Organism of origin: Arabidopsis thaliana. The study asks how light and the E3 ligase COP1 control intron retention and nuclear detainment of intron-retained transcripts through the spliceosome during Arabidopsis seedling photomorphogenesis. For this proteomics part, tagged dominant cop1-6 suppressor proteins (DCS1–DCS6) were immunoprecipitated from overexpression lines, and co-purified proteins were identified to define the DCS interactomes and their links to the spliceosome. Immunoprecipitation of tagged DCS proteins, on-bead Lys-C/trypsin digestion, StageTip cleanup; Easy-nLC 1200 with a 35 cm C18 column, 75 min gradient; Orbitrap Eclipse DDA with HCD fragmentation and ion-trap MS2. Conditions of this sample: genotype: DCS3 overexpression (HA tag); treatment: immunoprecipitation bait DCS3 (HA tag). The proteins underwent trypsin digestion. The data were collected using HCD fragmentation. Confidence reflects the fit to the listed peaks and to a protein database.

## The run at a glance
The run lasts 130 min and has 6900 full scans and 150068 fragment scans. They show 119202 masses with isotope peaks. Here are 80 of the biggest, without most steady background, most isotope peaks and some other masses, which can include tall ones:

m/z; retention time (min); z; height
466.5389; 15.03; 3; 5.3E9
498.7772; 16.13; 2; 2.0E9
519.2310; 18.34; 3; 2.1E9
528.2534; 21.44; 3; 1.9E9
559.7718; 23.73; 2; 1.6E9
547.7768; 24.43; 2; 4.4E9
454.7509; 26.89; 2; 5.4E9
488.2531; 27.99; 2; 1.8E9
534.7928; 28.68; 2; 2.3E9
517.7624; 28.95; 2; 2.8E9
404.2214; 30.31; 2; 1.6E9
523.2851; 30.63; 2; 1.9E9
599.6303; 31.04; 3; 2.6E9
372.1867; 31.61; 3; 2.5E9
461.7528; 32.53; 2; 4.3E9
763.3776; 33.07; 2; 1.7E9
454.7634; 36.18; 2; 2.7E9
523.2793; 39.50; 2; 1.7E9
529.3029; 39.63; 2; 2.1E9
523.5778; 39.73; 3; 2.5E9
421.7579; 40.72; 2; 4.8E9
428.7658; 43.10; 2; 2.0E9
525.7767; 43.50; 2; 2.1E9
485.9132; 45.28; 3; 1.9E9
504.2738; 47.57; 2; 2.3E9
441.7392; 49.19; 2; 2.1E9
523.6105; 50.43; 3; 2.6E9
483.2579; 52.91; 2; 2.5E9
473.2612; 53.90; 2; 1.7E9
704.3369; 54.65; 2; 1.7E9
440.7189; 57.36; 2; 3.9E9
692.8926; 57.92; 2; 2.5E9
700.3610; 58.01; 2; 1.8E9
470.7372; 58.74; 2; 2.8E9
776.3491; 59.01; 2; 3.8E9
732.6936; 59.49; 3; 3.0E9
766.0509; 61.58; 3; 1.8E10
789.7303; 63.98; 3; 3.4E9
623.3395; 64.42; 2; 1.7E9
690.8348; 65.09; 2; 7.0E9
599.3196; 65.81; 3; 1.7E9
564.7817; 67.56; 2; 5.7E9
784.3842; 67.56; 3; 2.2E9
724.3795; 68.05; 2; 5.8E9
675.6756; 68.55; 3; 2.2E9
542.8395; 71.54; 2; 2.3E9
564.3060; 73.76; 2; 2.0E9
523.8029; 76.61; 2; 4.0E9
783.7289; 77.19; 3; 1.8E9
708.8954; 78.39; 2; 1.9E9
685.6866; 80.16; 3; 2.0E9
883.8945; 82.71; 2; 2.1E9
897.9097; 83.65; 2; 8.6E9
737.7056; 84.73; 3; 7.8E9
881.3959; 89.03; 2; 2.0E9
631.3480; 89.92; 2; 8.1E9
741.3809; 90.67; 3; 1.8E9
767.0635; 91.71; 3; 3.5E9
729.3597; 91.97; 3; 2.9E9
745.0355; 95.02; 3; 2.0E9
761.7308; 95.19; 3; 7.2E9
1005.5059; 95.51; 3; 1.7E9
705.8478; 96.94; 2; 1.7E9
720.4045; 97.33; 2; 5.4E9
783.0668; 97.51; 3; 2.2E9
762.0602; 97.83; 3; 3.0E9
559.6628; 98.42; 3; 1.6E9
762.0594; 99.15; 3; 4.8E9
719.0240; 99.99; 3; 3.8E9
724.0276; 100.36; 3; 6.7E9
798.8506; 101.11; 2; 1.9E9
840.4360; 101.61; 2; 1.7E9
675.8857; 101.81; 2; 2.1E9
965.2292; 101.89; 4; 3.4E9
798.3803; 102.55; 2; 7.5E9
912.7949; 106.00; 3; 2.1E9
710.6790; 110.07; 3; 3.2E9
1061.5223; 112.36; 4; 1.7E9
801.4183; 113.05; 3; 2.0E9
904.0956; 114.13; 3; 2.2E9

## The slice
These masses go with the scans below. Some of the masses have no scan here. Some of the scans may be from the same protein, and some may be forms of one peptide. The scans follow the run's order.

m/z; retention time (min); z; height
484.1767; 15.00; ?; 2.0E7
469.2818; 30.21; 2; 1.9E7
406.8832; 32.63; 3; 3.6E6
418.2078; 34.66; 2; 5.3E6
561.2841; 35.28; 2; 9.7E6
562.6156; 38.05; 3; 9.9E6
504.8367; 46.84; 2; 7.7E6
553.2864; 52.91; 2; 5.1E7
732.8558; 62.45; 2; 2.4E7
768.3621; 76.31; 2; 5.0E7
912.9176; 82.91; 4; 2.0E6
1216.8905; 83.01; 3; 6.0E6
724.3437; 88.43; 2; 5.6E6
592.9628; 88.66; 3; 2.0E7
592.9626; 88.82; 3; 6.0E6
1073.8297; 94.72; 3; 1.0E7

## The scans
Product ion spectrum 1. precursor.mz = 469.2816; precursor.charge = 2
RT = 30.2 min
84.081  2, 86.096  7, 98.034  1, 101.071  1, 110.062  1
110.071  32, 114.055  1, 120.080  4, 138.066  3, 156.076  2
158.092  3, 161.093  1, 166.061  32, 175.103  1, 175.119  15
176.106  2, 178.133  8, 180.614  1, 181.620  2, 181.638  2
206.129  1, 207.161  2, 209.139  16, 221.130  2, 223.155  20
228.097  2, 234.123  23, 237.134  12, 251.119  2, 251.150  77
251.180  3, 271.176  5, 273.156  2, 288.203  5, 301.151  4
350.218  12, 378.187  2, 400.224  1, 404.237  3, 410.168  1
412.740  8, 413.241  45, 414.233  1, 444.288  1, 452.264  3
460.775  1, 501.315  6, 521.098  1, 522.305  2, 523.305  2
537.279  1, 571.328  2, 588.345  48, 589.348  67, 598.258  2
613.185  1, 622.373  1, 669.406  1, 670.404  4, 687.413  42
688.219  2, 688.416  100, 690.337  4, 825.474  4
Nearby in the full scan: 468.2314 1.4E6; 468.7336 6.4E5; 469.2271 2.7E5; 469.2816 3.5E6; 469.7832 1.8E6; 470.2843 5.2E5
Peaks accounted for: 175.119 is y1+ +R | 288.203 is y2+ +L | 444.288 is y4+ +GV | 501.315 is y5+ +G | 588.345 is y6+ +S | 687.413 is y7+ +V | 412.740 is y8++ +H | 251.150 is b2+ +LH | 350.218 is b3+ +V | 158.092 is y1-NH3+ | 271.176 is y2-NH3+ | 669.406 is y7-H2O+ | 223.155 is a2+ | 209.139 is HV-CO internal | 237.134 is HV internal | 301.151 is VSGG internal | 86.096 is imm(L/I) | 110.071 is imm(H)
Match: LHVSGGVLR
How sure: confident

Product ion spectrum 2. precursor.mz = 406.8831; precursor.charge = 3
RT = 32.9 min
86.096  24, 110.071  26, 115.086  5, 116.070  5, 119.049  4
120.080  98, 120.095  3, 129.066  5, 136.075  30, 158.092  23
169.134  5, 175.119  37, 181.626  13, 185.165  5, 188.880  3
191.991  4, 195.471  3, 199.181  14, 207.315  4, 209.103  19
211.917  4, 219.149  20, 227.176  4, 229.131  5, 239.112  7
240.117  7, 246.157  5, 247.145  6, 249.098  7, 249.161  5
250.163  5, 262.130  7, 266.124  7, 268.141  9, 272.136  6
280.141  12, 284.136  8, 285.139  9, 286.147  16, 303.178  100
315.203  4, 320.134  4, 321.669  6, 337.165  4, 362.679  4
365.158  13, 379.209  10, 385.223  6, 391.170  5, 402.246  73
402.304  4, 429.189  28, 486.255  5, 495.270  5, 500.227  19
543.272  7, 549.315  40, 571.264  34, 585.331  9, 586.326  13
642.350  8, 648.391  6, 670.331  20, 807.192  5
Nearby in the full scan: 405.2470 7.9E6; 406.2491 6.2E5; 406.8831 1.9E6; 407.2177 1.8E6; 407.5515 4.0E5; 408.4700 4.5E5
Peaks accounted for: 175.119 is y1+ +R | 246.157 is y2+ +A | 303.178 is y3+ +G | 402.246 is y4+ +V | 549.315 is y5+ +F | 429.189 is b3+ +YQH | 500.227 is b4+ +A | 571.264 is b5+ +A | 670.331 is b6+ +V | 158.092 is y1-NH3+ | 229.131 is y2-NH3+ | 385.223 is y4-NH3+ | 543.272 is a5+ | 129.066 is GA internal | 209.103 is HA internal | 219.149 is VF-CO internal | 247.145 is VF internal | 266.124 is QH internal | 280.141 is HAA internal | 337.165 is QHA internal | 379.209 is HAAV internal | 110.071 is imm(H) | 120.080 is imm(F) | 136.075 is imm(Y)
Match: YQHAAVFVGAR
How sure: confident

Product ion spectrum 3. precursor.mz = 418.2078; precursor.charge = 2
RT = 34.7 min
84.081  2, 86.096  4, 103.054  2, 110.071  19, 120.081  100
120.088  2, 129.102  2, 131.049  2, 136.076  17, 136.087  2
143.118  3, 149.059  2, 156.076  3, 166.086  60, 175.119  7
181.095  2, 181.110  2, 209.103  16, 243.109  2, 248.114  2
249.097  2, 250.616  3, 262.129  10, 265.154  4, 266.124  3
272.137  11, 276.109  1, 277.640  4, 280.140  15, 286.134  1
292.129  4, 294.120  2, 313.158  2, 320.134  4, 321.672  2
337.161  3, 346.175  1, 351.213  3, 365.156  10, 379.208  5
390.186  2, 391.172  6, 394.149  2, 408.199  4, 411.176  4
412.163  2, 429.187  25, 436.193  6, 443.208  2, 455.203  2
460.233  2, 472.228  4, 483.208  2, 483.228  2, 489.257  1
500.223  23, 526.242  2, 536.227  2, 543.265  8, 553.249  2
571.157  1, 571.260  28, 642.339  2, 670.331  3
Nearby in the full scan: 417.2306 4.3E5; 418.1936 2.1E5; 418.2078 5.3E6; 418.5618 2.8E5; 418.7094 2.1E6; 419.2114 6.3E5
Relative to scan 2, this peptide measures about 383.23 Da lighter. Shared peaks include that scan's b3+, b4+, b5+ and b6+. Shifted by that mass: that scan's y5+ to 166.086 (y1+ here).
Peaks accounted for: 166.086 is y1+ +F | 265.154 is y2+ +V | 292.129 is b2+ +YQ | 429.187 is b3+ +H | 500.223 is b4+ +A | 250.616 is b4++ | 571.260 is b5+ +A | 286.134 is b5++ | 670.331 is b6+ +V | 411.176 is b3-H2O+ | 412.163 is b3-NH3+ | 553.249 is b5-H2O+ | 472.228 is a4+ | 543.265 is a5+ | 642.339 is a6+ | 181.110 is HA-CO internal | 209.103 is HA internal | 266.124 is QH internal | 280.140 is HAA internal | 337.161 is QHA internal | 379.208 is HAAV internal | 408.199 is QHAA internal | 110.071 is imm(H) | 120.081 is imm(F) | 136.076 is imm(Y)
Match: YQHAAVF
How sure: fairly confident

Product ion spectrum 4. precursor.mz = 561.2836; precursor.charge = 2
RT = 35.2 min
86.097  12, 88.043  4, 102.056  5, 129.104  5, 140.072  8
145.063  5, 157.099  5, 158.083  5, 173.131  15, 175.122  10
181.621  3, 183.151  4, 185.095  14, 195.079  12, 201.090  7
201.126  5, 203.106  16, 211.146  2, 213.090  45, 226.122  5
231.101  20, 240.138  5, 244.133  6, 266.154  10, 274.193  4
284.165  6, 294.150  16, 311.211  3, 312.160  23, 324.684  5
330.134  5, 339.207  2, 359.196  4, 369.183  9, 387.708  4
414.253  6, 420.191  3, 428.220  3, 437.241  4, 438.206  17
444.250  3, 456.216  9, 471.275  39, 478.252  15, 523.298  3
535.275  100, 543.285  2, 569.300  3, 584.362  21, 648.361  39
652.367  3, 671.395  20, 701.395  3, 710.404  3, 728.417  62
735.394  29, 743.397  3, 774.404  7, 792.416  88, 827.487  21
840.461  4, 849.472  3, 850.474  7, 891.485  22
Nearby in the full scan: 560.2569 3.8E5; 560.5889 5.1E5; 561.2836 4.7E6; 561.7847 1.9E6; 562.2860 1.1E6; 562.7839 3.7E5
Peaks accounted for: 175.122 is y1+ +R | 274.193 is y2+ +V | 478.252 is y4+ +GM(ox) | 535.275 is y5+ +G | 648.361 is y6+ +L | 324.684 is y6++ | 735.394 is y7+ +S | 792.416 is y8+ +G | 891.485 is y9+ +V | 231.101 is b2+ +ET | 414.253 is y4-CH4SO+ | 471.275 is y5-CH4SO+ | 584.362 is y6-CH4SO+ | 671.395 is y7-CH4SO+ | 359.196 is y7-H2O++ | 728.417 is y8-CH4SO+ | 774.404 is y8-H2O+ | 387.708 is y8-H2O++ | 827.487 is y9-CH4SO+ | 437.241 is y9-H2O++ | 213.090 is b2-H2O+ | 312.160 is b3-H2O+ | 369.183 is b4-H2O+ | 456.216 is b5-H2O+ | 569.300 is b6-H2O+ | 102.056 is a1+ | 203.106 is a2+ | 129.104 is VG-CO internal | 145.063 is GS internal | 157.099 is VG internal | 173.131 is TV-CO internal | 201.126 is TV internal | 226.122 is VGS-H2O internal | 244.133 is VGS internal | 86.097 is imm(L/I)
Match: ETVGSLGGM(ox)VR
How sure: confident

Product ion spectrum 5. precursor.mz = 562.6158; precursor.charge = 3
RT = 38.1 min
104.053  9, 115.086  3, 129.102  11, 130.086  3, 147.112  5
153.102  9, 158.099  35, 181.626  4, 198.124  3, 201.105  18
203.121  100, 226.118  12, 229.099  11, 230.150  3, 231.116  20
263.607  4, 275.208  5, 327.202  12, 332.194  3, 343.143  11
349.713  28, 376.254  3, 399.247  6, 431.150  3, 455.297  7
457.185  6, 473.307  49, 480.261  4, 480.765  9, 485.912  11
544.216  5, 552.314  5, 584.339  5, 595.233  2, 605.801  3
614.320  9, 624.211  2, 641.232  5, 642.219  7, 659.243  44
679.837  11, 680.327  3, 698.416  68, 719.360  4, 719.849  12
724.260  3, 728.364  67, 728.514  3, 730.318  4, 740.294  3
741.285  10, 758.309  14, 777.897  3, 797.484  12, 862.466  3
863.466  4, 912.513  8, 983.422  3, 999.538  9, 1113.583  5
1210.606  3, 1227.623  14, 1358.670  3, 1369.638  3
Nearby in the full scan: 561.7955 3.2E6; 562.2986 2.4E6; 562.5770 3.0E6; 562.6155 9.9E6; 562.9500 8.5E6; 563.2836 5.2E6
Peaks accounted for: 147.112 is y1+ +K | 275.208 is y2+ +K | 376.254 is y3+ +T | 473.307 is y4+ +P | 698.416 is y6+ +PQ | 349.713 is y6++ | 797.484 is y7+ +V | 399.247 is y7++ | 912.513 is y8+ +D | 999.538 is y9+ +S | 1113.583 is y10+ +N | 1227.623 is y11+ +N | 614.320 is y11++ | 1358.670 is y12+ +M | 679.837 is y12++ | 728.364 is y13++ +P | 485.912 is y13+++ | 777.897 is y14++ +V | 231.116 is b2+ +MV | 129.102 is y1-H2O+ | 130.086 is y1-NH3+ | 455.297 is y4-H2O+ | 584.339 is y5-NH3+ | 1210.606 is y11-NH3+ | 605.801 is y11-NH3++ | 719.360 is y13-H2O++ | 719.849 is y13-NH3++ | 203.121 is a2+ | 198.124 is PQ-CO internal | 201.105 is PM-CO internal | 226.118 is PQ internal | 229.099 is PM internal | 230.150 is TK internal | 327.202 is PTK internal | 343.143 is PMN internal | 431.150 is NNSD internal | 457.185 is PMNN internal | 544.216 is PMNNS internal | 552.314 is PQPTK internal | 659.243 is PMNNSD internal | 104.053 is imm(M)
Match: MVPMNNSDVPQPTKK
How sure: confident

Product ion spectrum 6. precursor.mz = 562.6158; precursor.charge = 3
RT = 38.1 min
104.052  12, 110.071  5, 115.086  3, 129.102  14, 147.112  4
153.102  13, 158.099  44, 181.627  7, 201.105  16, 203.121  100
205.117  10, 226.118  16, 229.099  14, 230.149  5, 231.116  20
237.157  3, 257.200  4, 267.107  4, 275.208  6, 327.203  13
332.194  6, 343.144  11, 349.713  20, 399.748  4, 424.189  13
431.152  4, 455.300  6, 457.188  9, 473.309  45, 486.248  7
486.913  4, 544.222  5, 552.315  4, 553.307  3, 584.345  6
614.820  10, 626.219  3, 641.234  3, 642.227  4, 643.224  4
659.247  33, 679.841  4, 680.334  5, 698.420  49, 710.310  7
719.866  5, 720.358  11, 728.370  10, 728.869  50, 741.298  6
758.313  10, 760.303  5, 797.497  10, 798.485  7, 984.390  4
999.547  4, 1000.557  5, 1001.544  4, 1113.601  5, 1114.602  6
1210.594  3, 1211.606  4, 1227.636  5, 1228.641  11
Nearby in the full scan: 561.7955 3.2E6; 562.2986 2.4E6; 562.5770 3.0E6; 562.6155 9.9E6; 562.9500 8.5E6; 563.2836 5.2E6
The same precursor as scan 5 and at about the same time. Shared peaks include that scan's y4+, y6+, y6++, y9+, y10+, y11+, y12++ and y13++.
Peaks accounted for: 147.112 is y1+ +K | 275.208 is y2+ +K | 473.309 is y4+ +PT | 237.157 is y4++ | 698.420 is y6+ +PQ | 349.713 is y6++ | 999.547 is y9+ +SDV | 1113.601 is y10+ +N | 1227.636 is y11+ +N | 679.841 is y12++ +M | 728.370 is y13++ +P | 231.116 is b2+ +MV | 129.102 is y1-H2O+ | 455.300 is y4-H2O+ | 584.345 is y5-NH3+ | 203.121 is a2+ | 201.105 is PM-CO internal | 226.118 is PQ internal | 229.099 is PM internal | 230.149 is TK internal | 327.203 is PTK internal | 343.144 is PMN internal | 431.152 is NNSD internal | 457.188 is PMNN internal | 544.222 is PMNNS internal | 552.315 is PQPTK internal | 659.247 is PMNNSD internal | 104.052 is imm(M) | 1114.602 is y10+ isotope
Match: MVPMNNSDVPQPTKK
How sure: confident

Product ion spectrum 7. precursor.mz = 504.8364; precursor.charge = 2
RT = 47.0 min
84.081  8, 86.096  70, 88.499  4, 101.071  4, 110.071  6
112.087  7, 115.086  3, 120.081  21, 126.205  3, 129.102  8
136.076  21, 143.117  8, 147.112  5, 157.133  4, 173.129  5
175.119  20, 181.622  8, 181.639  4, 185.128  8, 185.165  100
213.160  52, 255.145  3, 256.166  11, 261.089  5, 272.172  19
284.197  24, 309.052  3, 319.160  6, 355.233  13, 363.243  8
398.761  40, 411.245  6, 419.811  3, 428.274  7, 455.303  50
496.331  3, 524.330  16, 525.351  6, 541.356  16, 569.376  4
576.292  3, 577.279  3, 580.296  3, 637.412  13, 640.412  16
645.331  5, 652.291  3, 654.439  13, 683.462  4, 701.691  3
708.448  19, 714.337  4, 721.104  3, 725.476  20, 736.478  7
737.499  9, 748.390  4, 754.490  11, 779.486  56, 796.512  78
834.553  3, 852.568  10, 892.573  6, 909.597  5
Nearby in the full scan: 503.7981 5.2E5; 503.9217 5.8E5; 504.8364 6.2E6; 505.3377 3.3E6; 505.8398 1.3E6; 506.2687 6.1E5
Peaks accounted for: 175.119 is y1+ +R | 272.172 is y2+ +P | 428.274 is y3+ +R | 541.356 is y4+ +L | 654.439 is y5+ +L | 725.476 is y6+ +A | 363.243 is y6++ | 796.512 is y7+ +A | 398.761 is y7++ | 909.597 is y8+ +I | 455.303 is y8++ | 213.160 is b2+ +VI | 284.197 is b3+ +A | 355.233 is b4+ +A | 737.499 is b7+ +LLR | 834.553 is b8+ +P | 255.145 is y2-NH3+ | 411.245 is y3-NH3+ | 524.330 is y4-NH3+ | 637.412 is y5-NH3+ | 708.448 is y6-NH3+ | 779.486 is y7-NH3+ | 892.573 is y8-NH3+ | 185.165 is a2+ | 496.331 is parent-NH3++ | 157.133 is IA-CO internal | 185.128 is IA internal | 256.166 is IAA internal | 86.096 is imm(L/I) | 112.087 is imm(R-NH3)
Match: VIAALLRPR
How sure: confident

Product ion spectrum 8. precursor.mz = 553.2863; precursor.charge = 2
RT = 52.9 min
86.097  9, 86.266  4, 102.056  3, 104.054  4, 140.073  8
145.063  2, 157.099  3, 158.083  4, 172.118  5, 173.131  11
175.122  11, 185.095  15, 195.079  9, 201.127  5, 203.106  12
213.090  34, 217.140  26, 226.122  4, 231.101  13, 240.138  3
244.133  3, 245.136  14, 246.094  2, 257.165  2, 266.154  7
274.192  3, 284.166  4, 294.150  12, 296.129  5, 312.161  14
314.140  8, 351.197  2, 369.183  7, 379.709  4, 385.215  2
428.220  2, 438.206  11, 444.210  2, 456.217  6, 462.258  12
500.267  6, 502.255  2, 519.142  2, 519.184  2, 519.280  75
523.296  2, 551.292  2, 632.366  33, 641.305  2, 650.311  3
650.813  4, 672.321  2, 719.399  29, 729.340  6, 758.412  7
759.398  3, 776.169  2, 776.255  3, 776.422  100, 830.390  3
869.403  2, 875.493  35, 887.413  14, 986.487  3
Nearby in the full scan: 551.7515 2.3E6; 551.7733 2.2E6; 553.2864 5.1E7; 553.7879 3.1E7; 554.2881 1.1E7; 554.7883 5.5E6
Relative to scan 4, this peptide measures about 15.99 Da lighter. The peaks in common include that scan's b2+, y1+ and y2+. Moved by the same mass: that scan's y4+ to 462.258, y5+ to 519.280, y6+ to 632.366, y7+ to 719.399, y8+ to 776.422.
Peaks accounted for: 175.122 is y1+ +R | 274.192 is y2+ +V | 462.258 is y4+ +GM | 519.280 is y5+ +G | 632.366 is y6+ +L | 719.399 is y7+ +S | 776.422 is y8+ +G | 875.493 is y9+ +V | 231.101 is b2+ +ET | 257.165 is y2-NH3+ | 502.255 is y5-NH3+ | 351.197 is y7-H2O++ | 758.412 is y8-H2O+ | 759.398 is y8-NH3+ | 379.709 is y8-H2O++ | 213.090 is b2-H2O+ | 312.161 is b3-H2O+ | 369.183 is b4-H2O+ | 456.217 is b5-H2O+ | 102.056 is a1+ | 203.106 is a2+ | 145.063 is GS internal | 157.099 is VG internal | 173.131 is TV-CO internal | 201.127 is TV internal | 226.122 is VGS-H2O internal | 244.133 is VGS internal | 246.094 is GGM internal | 86.097 is imm(L/I) | 104.054 is imm(M)
Match: ETVGSLGGMVR
How sure: confident

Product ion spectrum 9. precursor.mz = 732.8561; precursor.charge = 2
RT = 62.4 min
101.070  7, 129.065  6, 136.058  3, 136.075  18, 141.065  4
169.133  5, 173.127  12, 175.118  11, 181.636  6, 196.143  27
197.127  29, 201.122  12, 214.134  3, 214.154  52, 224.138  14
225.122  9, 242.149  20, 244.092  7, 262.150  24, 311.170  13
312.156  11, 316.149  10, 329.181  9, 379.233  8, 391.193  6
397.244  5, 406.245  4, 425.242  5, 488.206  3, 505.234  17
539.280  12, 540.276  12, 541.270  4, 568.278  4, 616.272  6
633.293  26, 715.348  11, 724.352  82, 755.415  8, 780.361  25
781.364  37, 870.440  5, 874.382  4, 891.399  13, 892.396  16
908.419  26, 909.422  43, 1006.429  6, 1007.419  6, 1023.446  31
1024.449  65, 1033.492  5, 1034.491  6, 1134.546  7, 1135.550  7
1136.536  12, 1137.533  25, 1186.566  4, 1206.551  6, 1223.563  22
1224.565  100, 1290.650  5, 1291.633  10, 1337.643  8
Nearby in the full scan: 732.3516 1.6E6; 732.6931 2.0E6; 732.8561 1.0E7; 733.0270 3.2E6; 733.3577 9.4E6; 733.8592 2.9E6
Peaks accounted for: 175.118 is y1+ +R | 262.150 is y2+ +S | 391.193 is y3+ +E | 505.234 is y4+ +N | 633.293 is y5+ +Q | 780.361 is y6+ +F | 908.419 is y7+ +Q | 1023.446 is y8+ +D | 1136.536 is y9+ +L | 1223.563 is y10+ +S | 242.149 is b2+ +QL | 329.181 is b3+ +S | 488.206 is y4-NH3+ | 616.272 is y5-NH3+ | 891.399 is y7-NH3+ | 224.138 is b2-H2O+ | 225.122 is b2-NH3+ | 311.170 is b3-H2O+ | 312.156 is b3-NH3+ | 425.242 is b4-NH3+ | 539.280 is b5-H2O+ | 101.070 is a1+ | 214.154 is a2+ | 173.127 is LS-CO internal | 201.122 is LS internal | 244.092 is DQ internal | 316.149 is SLD internal
Match: QLSLDQFQNESR
How sure: confident

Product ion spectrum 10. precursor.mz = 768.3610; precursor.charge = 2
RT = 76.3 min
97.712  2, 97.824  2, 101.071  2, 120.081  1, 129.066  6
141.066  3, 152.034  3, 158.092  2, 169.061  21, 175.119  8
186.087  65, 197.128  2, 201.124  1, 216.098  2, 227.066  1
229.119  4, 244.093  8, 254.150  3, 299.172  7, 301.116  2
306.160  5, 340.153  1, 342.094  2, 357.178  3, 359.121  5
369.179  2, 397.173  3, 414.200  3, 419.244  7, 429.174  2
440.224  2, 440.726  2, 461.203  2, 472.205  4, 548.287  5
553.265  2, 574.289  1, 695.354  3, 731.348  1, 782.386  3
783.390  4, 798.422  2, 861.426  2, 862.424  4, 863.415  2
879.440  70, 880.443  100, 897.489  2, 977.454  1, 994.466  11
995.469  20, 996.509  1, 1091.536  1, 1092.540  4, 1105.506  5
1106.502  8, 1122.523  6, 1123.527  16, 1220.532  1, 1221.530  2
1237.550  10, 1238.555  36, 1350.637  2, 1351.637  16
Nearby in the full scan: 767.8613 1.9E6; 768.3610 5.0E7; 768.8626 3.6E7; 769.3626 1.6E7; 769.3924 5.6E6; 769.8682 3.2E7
Peaks accounted for: 175.119 is y1+ +R | 306.160 is y2+ +M | 419.244 is y3+ +L | 548.287 is y4+ +E | 695.354 is y5+ +F | 782.386 is y6+ +S | 879.440 is y7+ +P | 440.224 is y7++ | 994.466 is y8+ +D | 1122.523 is y9+ +Q | 1237.550 is y10+ +D | 1350.637 is y11+ +I | 186.087 is b2+ +GQ | 299.172 is b3+ +I | 414.200 is b4+ +D | 861.426 is y7-H2O+ | 1105.506 is y9-NH3+ | 1220.532 is y10-NH3+ | 169.061 is b2-NH3+ | 397.173 is b4-NH3+ | 158.092 is a2+ | 201.124 is ID-CO internal | 216.098 is DQ-CO internal | 229.119 is ID internal | 244.093 is DQ internal | 357.178 is QID internal | 359.121 is DQD internal | 461.203 is PSFE internal | 472.205 is IDQD internal | 574.289 is PSFEL internal | 101.071 is imm(Q) | 120.081 is imm(F)
Match: GQIDQDPSFELMR
How sure: confident

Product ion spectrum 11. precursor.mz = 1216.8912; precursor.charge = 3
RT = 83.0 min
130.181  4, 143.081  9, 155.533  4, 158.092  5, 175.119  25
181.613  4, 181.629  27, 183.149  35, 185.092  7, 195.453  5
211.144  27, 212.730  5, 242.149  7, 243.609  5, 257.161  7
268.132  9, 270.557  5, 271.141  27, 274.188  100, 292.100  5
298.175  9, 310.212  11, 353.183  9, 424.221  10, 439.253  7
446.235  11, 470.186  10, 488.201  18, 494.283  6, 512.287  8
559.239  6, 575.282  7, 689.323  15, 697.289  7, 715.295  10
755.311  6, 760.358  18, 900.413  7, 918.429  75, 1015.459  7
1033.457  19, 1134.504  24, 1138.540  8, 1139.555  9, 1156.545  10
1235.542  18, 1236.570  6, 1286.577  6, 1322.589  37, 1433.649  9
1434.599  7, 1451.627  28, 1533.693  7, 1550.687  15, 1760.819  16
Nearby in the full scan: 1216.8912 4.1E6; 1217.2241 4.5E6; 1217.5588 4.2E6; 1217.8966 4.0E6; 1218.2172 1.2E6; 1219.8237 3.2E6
Peaks accounted for: 175.119 is y1+ +R | 274.188 is y2+ +V | 446.235 is y4+ +GD | 575.282 is y5+ +E | 689.323 is y6+ +N | 760.358 is y7+ +A | 918.429 is y9+ +GT | 1033.457 is y10+ +D | 1134.504 is y11+ +T | 1235.542 is y12+ +T | 1322.589 is y13+ +S | 1451.627 is y14+ +E | 1550.687 is y15+ +V | 1760.819 is y17+ +PI | 143.081 is b2+ +AA | 271.141 is b3+ +Q | 512.287 is b6+ +LGA | 1156.545 is b12+ | 158.092 is y1-NH3+ | 257.161 is y2-NH3+ | 900.413 is y9-H2O+ | 1015.459 is y10-H2O+ | 559.239 is y11-NH3++ | 1434.599 is y14-NH3+ | 1533.693 is y15-NH3+ | 424.221 is b5-NH3+ | 1138.540 is b12-H2O+ | 1236.570 is b13-NH3+ | 183.149 is PI-CO internal | 185.092 is PS internal | 211.144 is PI internal | 242.149 is QL internal | 298.175 is SPI internal | 310.212 is PIV internal | 439.253 is PIVE internal | 488.201 is PSTSD internal
Match: AAQLGAGTLDEEPSTSDASSPIVESTTDGTANEGDVR
How sure: confident

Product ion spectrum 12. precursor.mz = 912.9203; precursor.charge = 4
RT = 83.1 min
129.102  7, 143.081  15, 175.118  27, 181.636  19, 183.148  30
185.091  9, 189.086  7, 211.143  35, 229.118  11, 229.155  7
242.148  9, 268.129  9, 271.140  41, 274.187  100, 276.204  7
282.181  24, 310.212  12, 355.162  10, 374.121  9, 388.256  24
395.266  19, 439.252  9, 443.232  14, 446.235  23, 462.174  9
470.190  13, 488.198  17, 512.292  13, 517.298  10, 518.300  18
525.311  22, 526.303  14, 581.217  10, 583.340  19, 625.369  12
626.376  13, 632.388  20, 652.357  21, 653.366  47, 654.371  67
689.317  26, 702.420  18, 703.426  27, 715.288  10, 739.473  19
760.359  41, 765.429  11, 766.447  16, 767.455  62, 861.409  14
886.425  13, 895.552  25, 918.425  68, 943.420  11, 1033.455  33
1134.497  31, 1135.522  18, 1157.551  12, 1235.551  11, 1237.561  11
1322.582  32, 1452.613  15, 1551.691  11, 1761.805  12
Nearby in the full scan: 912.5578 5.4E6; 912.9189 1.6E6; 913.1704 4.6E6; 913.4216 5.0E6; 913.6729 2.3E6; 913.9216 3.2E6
Same neutral mass as scan 11, in a different charge state and at about the same time. Recurring here: that scan's y4+, y6+, y7+, y9+, y10+, y11+, y12+ and y13+.
Peaks accounted for: 175.118 is y1+ +R | 274.187 is y2+ +V | 446.235 is y4+ +GD | 689.317 is y6+ +NE | 760.359 is y7+ +A | 861.409 is y8+ +T | 918.425 is y9+ +G | 1033.455 is y10+ +D | 1134.497 is y11+ +T | 1235.551 is y12+ +T | 1322.582 is y13+ +S | 143.081 is b2+ +AA | 271.140 is b3+ +Q | 512.292 is b6+ +LGA | 765.429 is b9-H2O+ | 242.148 is LGA internal | 310.212 is PIV internal | 374.121 is DEE internal | 439.252 is PIVE internal | 488.198 is PSTSD internal
Match: AAQLGAGTLDEEPSTSDASSPIVESTTDGTANEGDVR
How sure: fairly confident

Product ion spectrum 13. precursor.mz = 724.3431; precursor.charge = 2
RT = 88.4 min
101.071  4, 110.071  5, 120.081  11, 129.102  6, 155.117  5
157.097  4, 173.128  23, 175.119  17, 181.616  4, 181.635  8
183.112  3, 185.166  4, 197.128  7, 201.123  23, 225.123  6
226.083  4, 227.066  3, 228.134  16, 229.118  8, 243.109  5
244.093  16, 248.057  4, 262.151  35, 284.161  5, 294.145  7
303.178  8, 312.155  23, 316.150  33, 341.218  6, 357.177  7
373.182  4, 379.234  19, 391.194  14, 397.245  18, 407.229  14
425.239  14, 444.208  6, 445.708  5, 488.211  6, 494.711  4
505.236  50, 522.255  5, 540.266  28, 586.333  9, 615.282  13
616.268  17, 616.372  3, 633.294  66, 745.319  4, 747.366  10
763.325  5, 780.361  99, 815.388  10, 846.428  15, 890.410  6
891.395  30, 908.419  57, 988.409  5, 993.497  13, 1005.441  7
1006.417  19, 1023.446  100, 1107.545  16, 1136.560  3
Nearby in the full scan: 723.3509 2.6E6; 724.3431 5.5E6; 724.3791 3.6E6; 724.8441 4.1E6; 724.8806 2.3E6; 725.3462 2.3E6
Compared with scan 9, this peptide measures about 17.03 Da lighter. Shared peaks include that scan's y1+, y2+, y3+, y4+, y5+, y6+, y7+ and y8+. Moved by the same mass: that scan's b2+ to 225.123, b3+ to 312.155.
Peaks accounted for: 175.119 is y1+ +R | 262.151 is y2+ +S | 391.194 is y3+ +E | 505.236 is y4+ +N | 633.294 is y5+ +Q | 780.361 is y6+ +F | 908.419 is y7+ +Q | 1023.446 is y8+ +D | 225.123 is b2+ +(pyro)-QL | 312.155 is b3+ +S | 425.239 is b4+ +L | 540.266 is b5+ +D | 815.388 is b7+ +QF | 373.182 is y3-H2O+ | 488.211 is y4-NH3+ | 615.282 is y5-H2O+ | 616.268 is y5-NH3+ | 890.410 is y7-H2O+ | 891.395 is y7-NH3+ | 445.708 is y7-H2O++ | 1005.441 is y8-H2O+ | 1006.417 is y8-NH3+ | 294.145 is b3-H2O+ | 407.229 is b4-H2O+ | 522.255 is b5-H2O+ | 197.128 is a2+ | 284.161 is a3+ | 397.245 is a4+ | 173.128 is LS-CO internal | 183.112 is LS-H2O internal | 201.123 is LS internal | 229.118 is LD internal | 243.109 is QN internal | 244.093 is DQ internal | 316.150 is SLD internal | 357.177 is LDQ internal | 444.208 is SLDQ internal | 101.071 is imm(Q) | 120.081 is imm(F)
Match: (pyro)-QLSLDQFQNESR
How sure: confident
Probably co-isolated: GVAINFVTLDDQR, 2+, precursor 724.38. Ions: 157.097 is b2+ | 228.134 is b3+ | 303.178 is y2+ | 341.218 is b4+ | 747.366 is y6+ | 846.428 is y7+ | 993.497 is y8+ | 1107.545 is y9+

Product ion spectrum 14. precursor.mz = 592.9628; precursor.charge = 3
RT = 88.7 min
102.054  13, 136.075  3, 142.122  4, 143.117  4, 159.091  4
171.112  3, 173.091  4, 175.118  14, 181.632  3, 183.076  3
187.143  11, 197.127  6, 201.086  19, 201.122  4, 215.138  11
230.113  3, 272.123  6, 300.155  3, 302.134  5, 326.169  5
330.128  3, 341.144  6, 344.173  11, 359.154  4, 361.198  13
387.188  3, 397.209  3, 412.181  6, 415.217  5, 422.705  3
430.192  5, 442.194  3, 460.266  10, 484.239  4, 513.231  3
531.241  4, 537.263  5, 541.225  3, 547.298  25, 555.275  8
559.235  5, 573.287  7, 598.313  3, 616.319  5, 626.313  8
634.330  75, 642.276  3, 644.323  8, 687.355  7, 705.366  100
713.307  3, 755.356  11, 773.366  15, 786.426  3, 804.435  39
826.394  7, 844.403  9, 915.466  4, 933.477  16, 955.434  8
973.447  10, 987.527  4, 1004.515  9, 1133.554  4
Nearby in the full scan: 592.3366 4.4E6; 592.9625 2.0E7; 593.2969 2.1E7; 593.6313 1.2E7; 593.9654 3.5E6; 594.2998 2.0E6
Peaks accounted for: 175.118 is y1+ +R | 361.198 is y2+ +W | 460.266 is y3+ +V | 547.298 is y4+ +S | 634.330 is y5+ +S | 705.366 is y6+ +A | 804.435 is y7+ +V | 933.477 is y8+ +E | 1004.515 is y9+ +A | 1133.554 is y10+ +E | 215.138 is b2+ +LT | 415.217 is b4+ +EA | 573.287 is b6+ +SA | 644.323 is b7+ +A | 773.366 is b8+ +E | 844.403 is b9+ +A | 973.447 is b10+ +E | 344.173 is y2-NH3+ | 616.319 is y5-H2O+ | 687.355 is y6-H2O+ | 786.426 is y7-H2O+ | 915.466 is y8-H2O+ | 197.127 is b2-H2O+ | 326.169 is b3-H2O+ | 397.209 is b4-H2O+ | 484.239 is b5-H2O+ | 555.275 is b6-H2O+ | 626.313 is b7-H2O+ | 755.356 is b8-H2O+ | 826.394 is b9-H2O+ | 955.434 is b10-H2O+ | 187.143 is a2+ | 143.117 is VA-CO internal | 171.112 is VA internal | 173.091 is EA-CO internal | 183.076 is EA-H2O internal | 201.086 is EA internal | 230.113 is ASA internal | 272.123 is AAE internal | 300.155 is AEV internal | 302.134 is TEA internal | 330.128 is EAE internal | 359.154 is EASA internal | 387.188 is EVAS internal | 102.054 is imm(E) | 159.091 is imm(W)
Match: LTEASAAEAEVASSVWR
How sure: confident

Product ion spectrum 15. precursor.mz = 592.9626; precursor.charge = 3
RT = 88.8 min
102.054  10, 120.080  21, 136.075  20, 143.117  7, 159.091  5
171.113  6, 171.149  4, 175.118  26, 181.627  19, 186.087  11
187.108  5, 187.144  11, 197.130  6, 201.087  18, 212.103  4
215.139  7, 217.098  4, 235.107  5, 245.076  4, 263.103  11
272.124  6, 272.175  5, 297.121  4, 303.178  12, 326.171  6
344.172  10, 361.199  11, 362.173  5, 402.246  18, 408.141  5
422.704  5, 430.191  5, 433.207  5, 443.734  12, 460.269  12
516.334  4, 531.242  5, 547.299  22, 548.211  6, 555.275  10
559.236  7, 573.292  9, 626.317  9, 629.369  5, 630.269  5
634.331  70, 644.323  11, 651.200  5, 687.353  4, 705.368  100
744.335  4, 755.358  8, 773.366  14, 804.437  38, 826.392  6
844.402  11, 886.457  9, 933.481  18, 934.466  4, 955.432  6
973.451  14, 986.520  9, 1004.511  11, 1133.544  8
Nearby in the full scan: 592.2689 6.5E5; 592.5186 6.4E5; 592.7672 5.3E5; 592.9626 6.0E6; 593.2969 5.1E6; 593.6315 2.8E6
The same precursor as scan 14 and at about the same time. Recurring here: scan 14's y3+, y4+, y5+, y6+, y7+, y8+, y9+ and y10+.
Peaks accounted for: 175.118 is y1+ +R | 361.199 is y2+ +W | 460.269 is y3+ +V | 547.299 is y4+ +S | 634.331 is y5+ +S | 705.368 is y6+ +A | 804.437 is y7+ +V | 933.481 is y8+ +E | 1004.511 is y9+ +A | 1133.544 is y10+ +E | 215.139 is b2+ +LT | 573.292 is b6+ | 644.323 is b7+ +A | 773.366 is b8+ +E | 844.402 is b9+ +A | 973.451 is b10+ +E | 344.172 is y2-NH3+ | 687.353 is y6-H2O+ | 986.520 is y9-H2O+ | 197.130 is b2-H2O+ | 326.171 is b3-H2O+ | 555.275 is b6-H2O+ | 626.317 is b7-H2O+ | 755.358 is b8-H2O+ | 826.392 is b9-H2O+ | 955.432 is b10-H2O+ | 187.144 is a2+ | 143.117 is VA-CO internal | 171.113 is VA internal | 187.108 is SV internal | 201.087 is EA internal | 272.124 is AAE internal | 102.054 is imm(E) | 159.091 is imm(W)
Match: LTEASAAEAEVASSVWR
How sure: confident

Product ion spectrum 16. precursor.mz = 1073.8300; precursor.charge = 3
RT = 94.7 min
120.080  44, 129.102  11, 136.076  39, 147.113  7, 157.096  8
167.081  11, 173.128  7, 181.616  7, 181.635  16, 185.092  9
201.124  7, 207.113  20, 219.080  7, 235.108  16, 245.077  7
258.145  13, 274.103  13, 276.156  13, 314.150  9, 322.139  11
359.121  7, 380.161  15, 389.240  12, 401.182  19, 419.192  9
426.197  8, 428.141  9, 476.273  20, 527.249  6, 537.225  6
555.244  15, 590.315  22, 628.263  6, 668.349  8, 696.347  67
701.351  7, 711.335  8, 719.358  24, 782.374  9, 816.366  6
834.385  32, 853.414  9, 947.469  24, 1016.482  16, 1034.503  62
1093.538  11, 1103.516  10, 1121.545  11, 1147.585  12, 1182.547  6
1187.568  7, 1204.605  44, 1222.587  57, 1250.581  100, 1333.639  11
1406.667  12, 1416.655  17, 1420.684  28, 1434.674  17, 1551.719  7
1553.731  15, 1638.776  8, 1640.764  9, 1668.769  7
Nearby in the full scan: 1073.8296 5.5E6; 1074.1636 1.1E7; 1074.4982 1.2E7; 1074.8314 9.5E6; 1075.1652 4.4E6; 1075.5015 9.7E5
Peaks accounted for: 147.113 is y1+ +K | 276.156 is y2+ +E | 389.240 is y3+ +L | 476.273 is y4+ +S | 590.315 is y5+ +N | 719.358 is y6+ +E | 834.385 is y7+ +D | 947.469 is y8+ +L | 1147.585 is y10+ +LS | 1204.605 is y11+ +G | 1333.639 is y12+ +E | 1420.684 is y13+ +S | 1551.719 is y14+ +M | 235.108 is b2+ +FS | 696.347 is b6+ | 1034.503 is b10+ | 1121.545 is b11+ +S | 1250.581 is b12+ +E | 1434.674 is b14+ +PS | 1668.769 is b16+ +FS | 129.102 is y1-H2O+ | 258.145 is y2-H2O+ | 701.351 is y6-H2O+ | 380.161 is b3-H2O+ | 1416.655 is b14-H2O+ | 207.113 is a2+ | 668.349 is a6+ | 1093.538 is a11+ | 1222.587 is a12+ | 1406.667 is a14+ | 1640.764 is a16+ | 157.096 is PS-CO internal | 167.081 is PS-H2O internal | 173.128 is LS-CO internal | 185.092 is PS internal | 201.124 is LS internal | 219.080 is SM internal | 245.077 is DE internal | 274.103 is GSE internal | 322.139 is SYA internal | 359.121 is DEN internal | 419.192 is PSFS internal | 426.197 is PPSGS internal | 555.244 is PPSGSE internal | 120.080 is imm(F) | 136.076 is imm(Y)
Match: FSYAARPPSGSEPSFSMSEGLSLDENSLEK
How sure: confident

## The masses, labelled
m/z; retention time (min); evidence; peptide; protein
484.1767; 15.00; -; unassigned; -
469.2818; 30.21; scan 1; LHVSGGVLR; BSL1
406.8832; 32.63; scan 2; YQHAAVFVGAR; BSL1
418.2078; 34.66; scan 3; YQHAAVF; BSL1 (or a close relative)
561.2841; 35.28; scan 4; ETVGSLGGM(ox)VR; BSL1
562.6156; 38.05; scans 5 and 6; MVPMNNSDVPQPTKK; BSL1
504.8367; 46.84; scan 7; VIAALLRPR; BSL1
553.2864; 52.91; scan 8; ETVGSLGGMVR; BSL1
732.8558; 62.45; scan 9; QLSLDQFQNESR; BSL1
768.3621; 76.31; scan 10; GQIDQDPSFELMR; BSL1
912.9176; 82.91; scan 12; AAQLGAGTLDEEPSTSDASSPIVESTTDGTANEGDVR; BSL1
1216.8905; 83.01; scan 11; AAQLGAGTLDEEPSTSDASSPIVESTTDGTANEGDVR; BSL1
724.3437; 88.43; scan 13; (pyro)-QLSLDQFQNESR; BSL1
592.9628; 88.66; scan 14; LTEASAAEAEVASSVWR; BSL1
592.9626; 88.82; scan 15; LTEASAAEAEVASSVWR; BSL1
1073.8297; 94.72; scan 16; FSYAARPPSGSEPSFSMSEGLSLDENSLEK; BSL1

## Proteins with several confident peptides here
- Scans 1, 2, 3, 4, 5, 6, 7, 8, 9, 10, 11, 12, 13, 14, 15 and 16: 11 peptides of Serine/threonine-protein phosphatase BSL1 (BSL1, Q8L7U5). These scans cover residues 259-278, 314-326, 384-467, 478-500, 502-516 and 530-538 of its 881 residues. 1 of the peptides could also come from a close relative.